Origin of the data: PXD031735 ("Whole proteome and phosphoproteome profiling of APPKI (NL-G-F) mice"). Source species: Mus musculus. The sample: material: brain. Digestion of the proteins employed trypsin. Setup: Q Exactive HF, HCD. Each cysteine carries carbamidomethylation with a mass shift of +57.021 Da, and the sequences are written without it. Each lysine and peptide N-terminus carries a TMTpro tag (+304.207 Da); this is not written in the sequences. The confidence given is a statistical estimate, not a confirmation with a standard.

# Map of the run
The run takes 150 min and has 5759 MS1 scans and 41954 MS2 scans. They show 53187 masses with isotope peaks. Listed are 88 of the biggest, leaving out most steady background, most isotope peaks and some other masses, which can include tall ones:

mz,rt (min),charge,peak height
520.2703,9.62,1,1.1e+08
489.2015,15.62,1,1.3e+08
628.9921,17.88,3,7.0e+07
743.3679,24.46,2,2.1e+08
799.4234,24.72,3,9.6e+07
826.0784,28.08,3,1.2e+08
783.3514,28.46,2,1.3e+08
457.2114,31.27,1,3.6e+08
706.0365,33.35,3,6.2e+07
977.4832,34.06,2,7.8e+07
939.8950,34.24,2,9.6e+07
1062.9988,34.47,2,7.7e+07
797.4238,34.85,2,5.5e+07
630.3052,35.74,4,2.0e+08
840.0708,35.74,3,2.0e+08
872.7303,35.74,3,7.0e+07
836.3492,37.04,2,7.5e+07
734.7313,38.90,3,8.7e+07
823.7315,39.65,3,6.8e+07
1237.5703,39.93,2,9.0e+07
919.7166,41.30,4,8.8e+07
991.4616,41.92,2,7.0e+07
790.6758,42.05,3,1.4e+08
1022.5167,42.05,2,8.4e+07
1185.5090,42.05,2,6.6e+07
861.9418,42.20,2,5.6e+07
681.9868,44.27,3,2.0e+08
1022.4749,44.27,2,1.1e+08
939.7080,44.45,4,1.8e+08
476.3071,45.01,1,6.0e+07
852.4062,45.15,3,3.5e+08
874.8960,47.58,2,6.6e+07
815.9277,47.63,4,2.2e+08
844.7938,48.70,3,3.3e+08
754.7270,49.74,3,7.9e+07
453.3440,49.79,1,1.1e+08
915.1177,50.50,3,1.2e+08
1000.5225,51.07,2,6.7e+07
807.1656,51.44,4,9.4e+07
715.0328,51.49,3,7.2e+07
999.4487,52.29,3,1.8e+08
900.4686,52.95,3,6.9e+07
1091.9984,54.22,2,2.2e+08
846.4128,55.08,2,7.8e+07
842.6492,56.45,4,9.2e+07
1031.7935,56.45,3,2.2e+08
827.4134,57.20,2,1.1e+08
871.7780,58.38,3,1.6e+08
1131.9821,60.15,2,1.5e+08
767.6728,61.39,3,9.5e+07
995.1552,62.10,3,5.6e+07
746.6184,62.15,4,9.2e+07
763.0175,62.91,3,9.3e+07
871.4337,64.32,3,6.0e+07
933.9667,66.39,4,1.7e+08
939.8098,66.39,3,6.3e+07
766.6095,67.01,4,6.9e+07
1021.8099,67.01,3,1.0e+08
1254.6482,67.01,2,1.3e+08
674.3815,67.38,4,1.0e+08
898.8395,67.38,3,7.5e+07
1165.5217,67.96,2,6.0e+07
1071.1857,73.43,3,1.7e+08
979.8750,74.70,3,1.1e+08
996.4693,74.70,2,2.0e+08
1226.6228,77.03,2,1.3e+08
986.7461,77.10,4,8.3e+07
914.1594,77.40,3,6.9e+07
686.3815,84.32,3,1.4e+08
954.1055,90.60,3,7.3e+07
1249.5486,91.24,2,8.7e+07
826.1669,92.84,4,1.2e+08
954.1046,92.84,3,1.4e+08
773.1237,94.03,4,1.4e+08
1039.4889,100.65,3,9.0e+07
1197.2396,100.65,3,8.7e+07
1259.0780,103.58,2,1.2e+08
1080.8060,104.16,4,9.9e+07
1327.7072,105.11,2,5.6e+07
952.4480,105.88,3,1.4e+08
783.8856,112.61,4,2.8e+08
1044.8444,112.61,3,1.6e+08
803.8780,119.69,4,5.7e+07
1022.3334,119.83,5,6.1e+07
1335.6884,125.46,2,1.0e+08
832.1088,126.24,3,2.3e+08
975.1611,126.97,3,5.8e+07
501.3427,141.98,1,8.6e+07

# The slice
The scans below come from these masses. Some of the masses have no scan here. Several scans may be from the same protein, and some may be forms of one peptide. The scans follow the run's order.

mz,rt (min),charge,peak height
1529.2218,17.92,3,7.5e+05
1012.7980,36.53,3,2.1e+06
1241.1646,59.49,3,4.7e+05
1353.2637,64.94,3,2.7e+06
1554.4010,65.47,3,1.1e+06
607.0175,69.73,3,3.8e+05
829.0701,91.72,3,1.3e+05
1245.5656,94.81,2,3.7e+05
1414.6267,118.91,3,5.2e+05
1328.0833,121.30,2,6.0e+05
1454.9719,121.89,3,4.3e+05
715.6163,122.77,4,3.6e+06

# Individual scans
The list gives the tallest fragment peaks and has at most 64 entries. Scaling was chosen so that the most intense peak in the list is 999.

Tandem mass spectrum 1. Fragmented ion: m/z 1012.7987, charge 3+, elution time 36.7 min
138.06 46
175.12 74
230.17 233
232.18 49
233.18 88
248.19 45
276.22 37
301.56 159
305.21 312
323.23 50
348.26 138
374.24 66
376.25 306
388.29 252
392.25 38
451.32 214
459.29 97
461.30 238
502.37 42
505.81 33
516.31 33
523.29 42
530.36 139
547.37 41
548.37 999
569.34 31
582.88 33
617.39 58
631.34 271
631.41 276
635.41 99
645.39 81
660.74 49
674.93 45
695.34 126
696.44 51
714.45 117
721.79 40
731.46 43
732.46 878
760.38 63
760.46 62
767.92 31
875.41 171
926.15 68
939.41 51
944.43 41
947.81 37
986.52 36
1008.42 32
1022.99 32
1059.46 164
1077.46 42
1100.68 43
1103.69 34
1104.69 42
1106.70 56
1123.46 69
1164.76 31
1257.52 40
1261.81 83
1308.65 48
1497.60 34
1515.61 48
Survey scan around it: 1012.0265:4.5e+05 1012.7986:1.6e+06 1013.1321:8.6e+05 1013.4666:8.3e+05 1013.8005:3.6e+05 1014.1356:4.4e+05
Assignments: 451.32 = y1 +K, 548.37 = y2 +P, 635.41 = y3 +S, 732.46 = y4 +P, 1164.76 = y5 +K, 582.88 = y5 2+, 1261.81 = y6 +P, 631.41 = y6 2+, 674.93 = y7 2+ +S, 760.46 = y10 2+ +GGG, 376.25 = b1 +A, 523.29 = b2 +M(ox), 695.34 = b4 +GD, 939.41 = b6 +ED, 530.36 = y2-H2O, 617.39 = y3-H2O, 714.45 = y4-H2O, 459.29 = b2-CH4SO, 516.31 = b3-CH4SO, 631.34 = b4-CH4SO, 760.38 = b5-CH4SO, 875.41 = b6-CH4SO, 1008.42 = b7-H3PO4, 1123.46 = b8-H3PO4, 348.26 = a1, 305.21 = intact tag
Suggested sequence: AM(ox)GDEDS(ph)DES(ph)GGGSPKPSPK, probability 85% or AM(ox)GDEDS(ph)DESGGGS(ph)PKPSPK, probability 10%
Localization is not certain.
Protein: Disks large-associated protein 4 (Dlgap4, B1AZP2)

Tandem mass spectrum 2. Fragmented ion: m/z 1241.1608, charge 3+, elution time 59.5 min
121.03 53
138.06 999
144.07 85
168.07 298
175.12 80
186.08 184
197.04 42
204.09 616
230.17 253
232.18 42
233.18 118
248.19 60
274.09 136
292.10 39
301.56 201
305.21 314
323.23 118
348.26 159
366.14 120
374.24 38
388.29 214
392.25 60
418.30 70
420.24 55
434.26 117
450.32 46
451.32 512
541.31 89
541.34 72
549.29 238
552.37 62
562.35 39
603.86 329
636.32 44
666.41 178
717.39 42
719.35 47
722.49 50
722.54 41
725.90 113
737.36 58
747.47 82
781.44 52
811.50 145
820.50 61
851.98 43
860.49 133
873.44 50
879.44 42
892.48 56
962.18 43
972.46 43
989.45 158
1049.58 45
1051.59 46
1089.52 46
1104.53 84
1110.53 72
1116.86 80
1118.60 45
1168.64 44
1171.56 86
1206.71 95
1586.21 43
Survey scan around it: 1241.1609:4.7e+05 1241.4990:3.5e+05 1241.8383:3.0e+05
Assignments: 451.32 = y1 +K, 666.41 = y3 +SQ, 781.44 = y4 +D, 1206.71 = y8, 603.86 = y8 2+, 725.90 = y10 2+ +ED, 434.26 = b1 +E, 549.29 = b2 +D, 636.32 = b3 +S, 737.36 = b4 +T, 989.45 = b6 +HD, 562.35 = y2-NH3, 719.35 = b4-H2O, 1171.56 = b8-H3PO4, 305.21 = intact tag
Suggested sequence: EDSTHDS(ph)LS(ph)QES(ph)ES(ph)DEDGIRVDSQK, probability 80%
Protein: RNA polymerase II-associated protein 3 (Rpap3, Q9D706), if the peptide is right

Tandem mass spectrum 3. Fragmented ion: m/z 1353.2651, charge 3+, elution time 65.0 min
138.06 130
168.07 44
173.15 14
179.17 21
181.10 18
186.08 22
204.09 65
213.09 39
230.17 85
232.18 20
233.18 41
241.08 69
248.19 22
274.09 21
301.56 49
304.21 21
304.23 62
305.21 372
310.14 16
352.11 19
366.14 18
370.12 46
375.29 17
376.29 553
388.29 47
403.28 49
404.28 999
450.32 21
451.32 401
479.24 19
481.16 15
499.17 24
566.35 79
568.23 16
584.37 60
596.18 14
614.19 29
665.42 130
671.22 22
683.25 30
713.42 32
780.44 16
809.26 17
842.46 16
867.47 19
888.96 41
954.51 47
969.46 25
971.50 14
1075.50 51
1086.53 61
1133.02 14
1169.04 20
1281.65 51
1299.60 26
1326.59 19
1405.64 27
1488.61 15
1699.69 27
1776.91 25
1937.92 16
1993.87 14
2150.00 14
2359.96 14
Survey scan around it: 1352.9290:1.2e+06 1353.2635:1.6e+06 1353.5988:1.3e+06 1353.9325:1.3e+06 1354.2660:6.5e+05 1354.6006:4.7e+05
Assignments: 451.32 = y1 +K, 566.35 = y2 +D, 665.42 = y3 +V, 780.44 = y4 +D, 867.47 = y5 +S, 954.51 = y6 +S, 1281.65 = y9 +PTE, 1776.91 = y13, 888.96 = y13 2+, 404.28 = b1 +V, 584.37 = b3-H3PO4, 713.42 = b4-H3PO4, 842.46 = b5-H3PO4, 971.50 = b6-H3PO4, 1086.53 = b7-H3PO4, 376.29 = a1, 305.21 = intact tag
Suggested sequence: VPT(ph)EEEDGSSLEADM(ox)ECPNQRPTESSDVDK isolated at M+2, probability 55% or VPT(ph)EEEDGSSLEADM(ox)ECPN(deam)QRPTESSDVDK isolated at M+1, probability 25% or VPT(ph)EEEDGSSLEADM(ox)ECPNQ(deam)RPTESSDVDK isolated at M+1, probability 10%
The extra dalton could be deamidation or an isotope peak.
Protein: Heat shock protein 105 kDa (Hsph1, Q61699)

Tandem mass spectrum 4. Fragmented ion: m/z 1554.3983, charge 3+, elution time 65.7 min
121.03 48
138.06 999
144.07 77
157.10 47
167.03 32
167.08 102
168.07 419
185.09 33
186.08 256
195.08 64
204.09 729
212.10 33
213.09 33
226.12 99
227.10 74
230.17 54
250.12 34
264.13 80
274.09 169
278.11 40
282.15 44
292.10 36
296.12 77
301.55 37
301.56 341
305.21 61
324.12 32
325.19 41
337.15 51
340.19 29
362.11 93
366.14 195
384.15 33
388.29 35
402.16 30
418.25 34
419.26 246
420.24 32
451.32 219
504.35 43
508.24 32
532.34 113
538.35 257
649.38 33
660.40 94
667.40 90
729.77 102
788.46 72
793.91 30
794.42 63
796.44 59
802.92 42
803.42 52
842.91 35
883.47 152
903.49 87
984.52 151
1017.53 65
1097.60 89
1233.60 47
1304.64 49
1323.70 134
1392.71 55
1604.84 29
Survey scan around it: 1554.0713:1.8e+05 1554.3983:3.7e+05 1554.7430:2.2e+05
Assignments: 451.32 = y1 +K, 538.35 = y2 +S, 667.40 = y3 +E, 796.44 = y4 +E, 883.47 = y5 +S, 984.52 = y6 +T, 1097.60 = y7 +L, 1323.70 = y9 +PE, 842.91 = y12 2+ +PPS(ph), 419.26 = b1 +N, 532.34 = b2 +I, 660.40 = b3 +Q, 788.46 = b4 +Q, 903.49 = b5 +D, 1017.53 = b6 +N, 1233.60 = b8 +SE, 1304.64 = b9 +A, 649.38 = y3-H2O, 1392.71 = y10-H3PO4, 793.91 = y12-H3PO4 2+, 504.35 = a2, 264.13 = internal SPP-H2O, 282.15 = internal SPP, 325.19 = internal PQV, 340.19 = internal PEL, 362.11 = internal PPS(ph), 402.16 = internal NSEA, 305.21 = intact tag, 794.42 = y12-H3PO4 2+ isotope
Suggested sequence: NIQQDNSEAGTQPQVQTDGQQTSQSPPS(ph)PELTSEESK isolated at M+2, probability 50% or NIQQDNSEAGTQPQVQTDGQQTSQS(ph)PPSPELTSEESK isolated at M+2, probability 20% or NIQQDNSEAGTQPQVQTDGQQTS(ph)QSPPSPELTSEESK isolated at M+2, probability 5%
Localization is not certain.
Protein: Heat shock protein 105 kDa (Hsph1, Q61699), if the peptide is right

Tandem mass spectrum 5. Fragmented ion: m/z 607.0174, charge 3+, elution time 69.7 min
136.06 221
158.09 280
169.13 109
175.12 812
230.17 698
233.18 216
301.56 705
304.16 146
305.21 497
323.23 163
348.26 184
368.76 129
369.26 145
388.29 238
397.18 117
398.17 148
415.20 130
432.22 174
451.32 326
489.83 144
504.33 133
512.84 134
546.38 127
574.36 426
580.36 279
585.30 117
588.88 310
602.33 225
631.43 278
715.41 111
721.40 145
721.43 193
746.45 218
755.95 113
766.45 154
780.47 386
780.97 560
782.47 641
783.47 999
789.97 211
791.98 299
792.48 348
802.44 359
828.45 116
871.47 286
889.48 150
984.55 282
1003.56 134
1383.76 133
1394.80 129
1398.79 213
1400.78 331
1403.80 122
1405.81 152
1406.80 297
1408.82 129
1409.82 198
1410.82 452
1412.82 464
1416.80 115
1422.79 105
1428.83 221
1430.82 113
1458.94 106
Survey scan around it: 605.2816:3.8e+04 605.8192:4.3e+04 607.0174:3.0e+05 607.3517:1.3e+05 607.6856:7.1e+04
Assignments: 175.12 = y1 +R, 304.16 = y2 +E, 432.22 = y3 +Q, 602.33 = y5 +GI, 715.41 = y6 +I, 802.44 = y7 +S, 369.26 = b1 2+ +K, 158.09 = y1-NH3, 415.20 = y3-NH3, 585.30 = y5-NH3, 871.47 = y8-H3PO4, 984.55 = y9-H3PO4, 588.88 = b6-H3PO4 2+, 574.36 = parent-H3PO4 3+, 305.21 = intact tag
Suggested sequence: KLS(ph)SIGIQER, probability 95%
Protein: a variant or close relative of Disks large-associated protein 4 (Dlgap4, B1AZP2)

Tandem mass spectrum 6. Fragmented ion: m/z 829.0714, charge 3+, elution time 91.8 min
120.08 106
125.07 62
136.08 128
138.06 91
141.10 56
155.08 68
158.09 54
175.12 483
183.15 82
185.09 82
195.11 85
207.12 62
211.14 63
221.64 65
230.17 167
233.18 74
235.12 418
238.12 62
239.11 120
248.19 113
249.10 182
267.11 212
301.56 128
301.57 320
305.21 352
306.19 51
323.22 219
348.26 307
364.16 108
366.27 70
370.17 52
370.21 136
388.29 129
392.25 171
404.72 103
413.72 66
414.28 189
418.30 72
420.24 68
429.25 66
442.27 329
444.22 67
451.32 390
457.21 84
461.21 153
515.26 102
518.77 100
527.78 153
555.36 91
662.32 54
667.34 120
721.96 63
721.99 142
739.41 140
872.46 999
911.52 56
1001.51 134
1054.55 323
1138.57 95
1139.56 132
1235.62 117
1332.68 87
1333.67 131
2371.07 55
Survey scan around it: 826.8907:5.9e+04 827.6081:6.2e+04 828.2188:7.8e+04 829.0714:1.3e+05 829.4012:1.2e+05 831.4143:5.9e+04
Assignments: 175.12 = y1 +R, 444.22 = y4 +GPD, 515.26 = y5 +A, 662.32 = y6 +F, 872.46 = y8 +PL, 1001.51 = y9 +E, 1138.57 = y10 +H, 1235.62 = y11 +P, 1332.68 = y12 +P, 442.27 = b1 +H, 221.64 = b1 2+, 555.36 = b2 +L, 158.09 = y1-NH3, 370.17 = y3-NH3, 739.41 = b4-H3PO4, 370.21 = b4-H3PO4 2+, 413.72 = b5-H3PO4 2+, 1054.55 = b7-H3PO4, 527.78 = b7-H3PO4 2+, 414.28 = a1, 155.08 = internal GP, 183.15 = internal PL-CO, 195.11 = internal PP, 207.12 = internal PH-CO, 211.14 = internal PL, 235.12 = internal PH, 239.11 = internal HE-CO, 249.10 = internal HE-H2O, 267.11 = internal HE, 364.16 = internal PHE, 429.25 = internal PLFA, 461.21 = internal PPHE, 120.08 = Imm-F, 305.21 = intact tag, 1139.56 = y10 isotope, 1333.67 = y12 isotope
Suggested sequence: HLS(ph)DSLDPPHEPLFAGPDR isolated at M+1, probability 98%
Protein: Disks large-associated protein 4 (Dlgap4, B1AZP2)

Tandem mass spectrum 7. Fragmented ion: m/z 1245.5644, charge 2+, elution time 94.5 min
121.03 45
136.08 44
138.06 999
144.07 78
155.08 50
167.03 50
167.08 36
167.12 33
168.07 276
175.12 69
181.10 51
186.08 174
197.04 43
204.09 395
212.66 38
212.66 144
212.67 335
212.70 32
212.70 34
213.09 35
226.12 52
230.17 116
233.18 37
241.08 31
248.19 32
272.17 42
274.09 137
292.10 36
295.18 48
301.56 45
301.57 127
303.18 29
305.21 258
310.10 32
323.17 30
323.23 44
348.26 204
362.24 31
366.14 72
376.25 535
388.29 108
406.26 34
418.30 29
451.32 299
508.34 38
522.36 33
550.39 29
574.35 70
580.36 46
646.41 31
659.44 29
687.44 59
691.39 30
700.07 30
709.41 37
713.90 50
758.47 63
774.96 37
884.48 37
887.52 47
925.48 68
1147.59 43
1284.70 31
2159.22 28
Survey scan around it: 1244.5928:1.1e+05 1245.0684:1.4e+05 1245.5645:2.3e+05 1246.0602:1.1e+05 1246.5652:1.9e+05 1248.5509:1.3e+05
Assignments: 451.32 = y1 +K, 580.36 = y2 +E, 709.41 = y3 +E, 925.48 = y5 +SE, 376.25 = b1 +A, 574.35 = b3 +PT, 687.44 = b4 +L, 758.47 = b5 +A, 887.52 = b6 +E, 691.39 = y3-H2O, 348.26 = a1, 659.44 = a4, 305.21 = intact tag
Suggested sequence: APTLAELDS(ph)S(ph)DSEEEK isolated at M+1, probability 90%
Protein: Protein spire homolog 1 (Spire1, Q52KF3)

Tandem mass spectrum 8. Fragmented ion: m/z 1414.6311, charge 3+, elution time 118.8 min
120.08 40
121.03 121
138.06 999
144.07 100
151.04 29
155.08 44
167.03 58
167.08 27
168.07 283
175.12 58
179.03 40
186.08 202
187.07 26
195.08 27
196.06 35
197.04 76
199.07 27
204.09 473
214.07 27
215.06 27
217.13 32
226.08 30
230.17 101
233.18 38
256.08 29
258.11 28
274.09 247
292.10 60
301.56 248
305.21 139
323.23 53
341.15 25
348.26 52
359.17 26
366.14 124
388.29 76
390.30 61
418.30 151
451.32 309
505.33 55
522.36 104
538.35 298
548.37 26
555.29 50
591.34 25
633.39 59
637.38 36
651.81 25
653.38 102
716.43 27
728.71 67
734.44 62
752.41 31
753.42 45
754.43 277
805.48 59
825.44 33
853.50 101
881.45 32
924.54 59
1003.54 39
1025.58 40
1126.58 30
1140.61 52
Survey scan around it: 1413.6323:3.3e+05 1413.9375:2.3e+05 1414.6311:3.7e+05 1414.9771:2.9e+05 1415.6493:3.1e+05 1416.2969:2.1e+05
Assignments: 451.32 = y1 +K, 538.35 = y2 +S, 653.38 = y3 +D, 754.43 = y4 +T, 853.50 = y5 +V, 924.54 = y6 +A, 1025.58 = y7 +T, 1140.61 = y8 +D, 418.30 = b1 +L, 505.33 = b2 +S, 633.39 = b3 +Q, 734.44 = b4 +T, 805.48 = b5 +A, 716.43 = b4-H2O, 1003.54 = b7-H3PO4, 390.30 = a1, 258.11 = internal GEA, 120.08 = Imm-F, 305.21 = intact tag
Suggested sequence: LSQTAS(ph)EDSDVFGEADAIQNNGTS(ph)AEDTAVTDSK, probability 25% or LSQTAS(ph)EDS(ph)DVFGEADAIQNNGTSAEDTAVTDSK, probability 20% or LSQTASEDS(ph)DVFGEADAIQNNGTS(ph)AEDTAVTDSK, probability 15% or LSQTAS(ph)EDSDVFGEADAIQNNGT(ph)SAEDTAVTDSK, probability 15%
Localization is not certain.
Protein: Myelin basic protein (Mbp, P04370), if the peptide is right

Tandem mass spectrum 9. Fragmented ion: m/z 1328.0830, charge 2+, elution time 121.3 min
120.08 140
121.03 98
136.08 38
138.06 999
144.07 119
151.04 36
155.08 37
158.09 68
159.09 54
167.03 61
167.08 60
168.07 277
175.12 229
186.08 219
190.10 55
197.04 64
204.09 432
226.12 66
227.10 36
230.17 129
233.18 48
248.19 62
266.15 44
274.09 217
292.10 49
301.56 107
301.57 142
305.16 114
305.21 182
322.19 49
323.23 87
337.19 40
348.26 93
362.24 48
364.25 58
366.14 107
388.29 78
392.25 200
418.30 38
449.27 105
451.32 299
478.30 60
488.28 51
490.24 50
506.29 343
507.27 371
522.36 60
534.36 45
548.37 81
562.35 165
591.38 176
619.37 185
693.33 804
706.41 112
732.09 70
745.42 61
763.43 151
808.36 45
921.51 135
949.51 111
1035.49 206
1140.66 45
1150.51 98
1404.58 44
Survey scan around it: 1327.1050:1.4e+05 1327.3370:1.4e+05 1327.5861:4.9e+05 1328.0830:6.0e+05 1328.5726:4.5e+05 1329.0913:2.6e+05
Assignments: 175.12 = y1 +R, 322.19 = y2 +F, 507.27 = y5 +GGA, 693.33 = y7 +GE, 808.36 = y8 +D, 1035.49 = y10 +NL, 1150.51 = y11 +D, 392.25 = b1 +S, 506.29 = b2 +N, 619.37 = b3 +I, 706.41 = b4 +S, 763.43 = b5 +G, 949.51 = b6 +W, 158.09 = y1-NH3, 305.16 = y2-NH3, 490.24 = y5-NH3, 488.28 = b2-H2O, 745.42 = b5-H2O, 364.25 = a1, 478.30 = a2, 591.38 = a3, 921.51 = a6, 120.08 = Imm-F, 159.09 = Imm-W, 305.21 = intact tag
Suggested sequence: SNISGWWS(ph)SDDNLDGEGGAFR isolated at M+1, probability 60% or SNISGWWSS(ph)DDNLDGEGGAFR isolated at M+1, probability 40%
Localization is not certain.
Protein: Disks large-associated protein 4 (Dlgap4, B1AZP2)

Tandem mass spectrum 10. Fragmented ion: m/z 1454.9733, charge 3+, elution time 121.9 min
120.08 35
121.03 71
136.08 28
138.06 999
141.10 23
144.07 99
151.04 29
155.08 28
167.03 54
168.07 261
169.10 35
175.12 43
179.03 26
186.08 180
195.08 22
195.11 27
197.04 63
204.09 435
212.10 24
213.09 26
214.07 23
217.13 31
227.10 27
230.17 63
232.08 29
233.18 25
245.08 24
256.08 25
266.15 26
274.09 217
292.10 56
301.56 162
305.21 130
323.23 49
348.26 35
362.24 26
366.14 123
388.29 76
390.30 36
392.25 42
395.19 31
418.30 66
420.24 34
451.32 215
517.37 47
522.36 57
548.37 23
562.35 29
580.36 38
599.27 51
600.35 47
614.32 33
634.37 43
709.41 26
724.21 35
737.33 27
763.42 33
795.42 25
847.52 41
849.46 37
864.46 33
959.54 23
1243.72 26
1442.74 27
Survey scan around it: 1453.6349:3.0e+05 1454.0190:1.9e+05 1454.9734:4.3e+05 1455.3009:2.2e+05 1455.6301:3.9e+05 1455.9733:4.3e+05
Assignments: 451.32 = y1 +K, 580.36 = y2 +E, 709.41 = y3 +E, 392.25 = b1 +S, 634.37 = b3 +LE, 763.42 = b4 +E, 864.46 = b5 +T, 1442.74 = b10, 562.35 = y2-H2O, 849.46 = y5-H3PO4, 959.54 = b6-H2O, 305.21 = intact tag
Suggested sequence: SLEETLHNVDLS(ph)S(ph)DDELPRDEEALEDS(ph)AEEK, probability 65%
Protein: Caveolae-associated protein 2 (Cavin2, Q63918), if the peptide is right

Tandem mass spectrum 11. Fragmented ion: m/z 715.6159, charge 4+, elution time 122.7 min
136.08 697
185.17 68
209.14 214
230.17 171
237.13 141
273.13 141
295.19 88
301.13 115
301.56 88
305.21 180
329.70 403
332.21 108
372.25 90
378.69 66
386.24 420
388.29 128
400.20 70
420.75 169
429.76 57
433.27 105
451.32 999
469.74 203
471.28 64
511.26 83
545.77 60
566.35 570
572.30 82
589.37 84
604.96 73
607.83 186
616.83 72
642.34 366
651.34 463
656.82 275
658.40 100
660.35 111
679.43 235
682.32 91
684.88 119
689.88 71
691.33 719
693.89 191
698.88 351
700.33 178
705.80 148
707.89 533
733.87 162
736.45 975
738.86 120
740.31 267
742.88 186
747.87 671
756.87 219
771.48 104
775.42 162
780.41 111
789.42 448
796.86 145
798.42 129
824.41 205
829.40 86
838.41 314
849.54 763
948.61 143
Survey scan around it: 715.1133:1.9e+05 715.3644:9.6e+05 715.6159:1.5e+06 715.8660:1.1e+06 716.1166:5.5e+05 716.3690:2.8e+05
Assignments: 451.32 = y1 +K, 566.35 = y2 +D, 679.43 = y3 +L, 736.45 = y4 +G, 849.54 = y5 +L, 948.61 = y6 +V, 433.27 = b1 +Q, 589.37 = b2 +R, 295.19 = b2 2+, 378.69 = b3 2+ +S(ph), 705.80 = b9 2+, 658.40 = b3-H3PO4, 329.70 = b3-H3PO4 2+, 771.48 = b4-H3PO4, 386.24 = b4-H3PO4 2+, 469.74 = b5-H3PO4 2+, 656.82 = b9-H3PO4 2+, 700.33 = b10-H3PO4 2+, 740.31 = b10-H2O 2+, 756.87 = b11-H3PO4 2+, 796.86 = b11-H2O 2+, 838.41 = b12-H3PO4 2+, 209.14 = internal HV-CO, 237.13 = internal HV, 273.13 = internal YH-CO, 301.13 = internal YH, 400.20 = internal YHV, 136.08 = Imm-Y, 305.21 = intact tag
Suggested sequence: QRS(ph)LS(ph)TSGESLYHVLGLDK isolated at M+1, probability 60% or QRS(ph)LSTS(ph)GESLYHVLGLDK isolated at M+1, probability 20% or QRS(ph)LST(ph)SGESLYHVLGLDK isolated at M+1, probability 15%
Localization is not certain.
Protein: DnaJ homolog subfamily C member 5 (Dnajc5, P60904)

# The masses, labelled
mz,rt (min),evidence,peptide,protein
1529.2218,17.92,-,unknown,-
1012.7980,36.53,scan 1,AM(ox)GDEDS(ph)DES(ph)GGGSPKPSPK (site uncertain),Dlgap4
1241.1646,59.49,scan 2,EDSTHDS(ph)LS(ph)QES(ph)ES(ph)DEDGIRVDSQK (uncertain),"Rpap3, if the peptide is right"
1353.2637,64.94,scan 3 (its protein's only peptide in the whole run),VPT(ph)EEEDGSSLEADM(ox)ECPNQRPTESSDVDK isolated at M+2 (uncertain),Hsph1 (rests on one peptide)
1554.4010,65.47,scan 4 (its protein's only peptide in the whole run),NIQQDNSEAGTQPQVQTDGQQTSQSPPS(ph)PELTSEESK isolated at M+2 (uncertain),"Hsph1, if the peptide is right (rests on one peptide)"
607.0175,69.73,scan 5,KLS(ph)SIGIQER,a variant or close relative of Dlgap4
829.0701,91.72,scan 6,HLS(ph)DSLDPPHEPLFAGPDR isolated at M+1,Dlgap4
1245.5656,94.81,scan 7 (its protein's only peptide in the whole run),APTLAELDS(ph)S(ph)DSEEEK isolated at M+1,Spire1 (rests on one peptide)
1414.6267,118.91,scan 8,LSQTAS(ph)EDSDVFGEADAIQNNGTS(ph)AEDTAVTDSK (only a guess),"Mbp, if the peptide is right"
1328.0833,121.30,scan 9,SNISGWWS(ph)SDDNLDGEGGAFR isolated at M+1 (site uncertain),Dlgap4
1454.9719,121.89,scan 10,SLEETLHNVDLS(ph)S(ph)DDELPRDEEALEDS(ph)AEEK (uncertain),"Cavin2, if the peptide is right"
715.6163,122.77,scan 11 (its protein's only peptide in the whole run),QRS(ph)LS(ph)TSGESLYHVLGLDK isolated at M+1 (site uncertain),Dnajc5 (rests on one peptide)

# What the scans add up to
- Scans 1, 5, 6 and 9: 4 peptides of Disks large-associated protein 4 (Dlgap4, B1AZP2) or of its close relatives.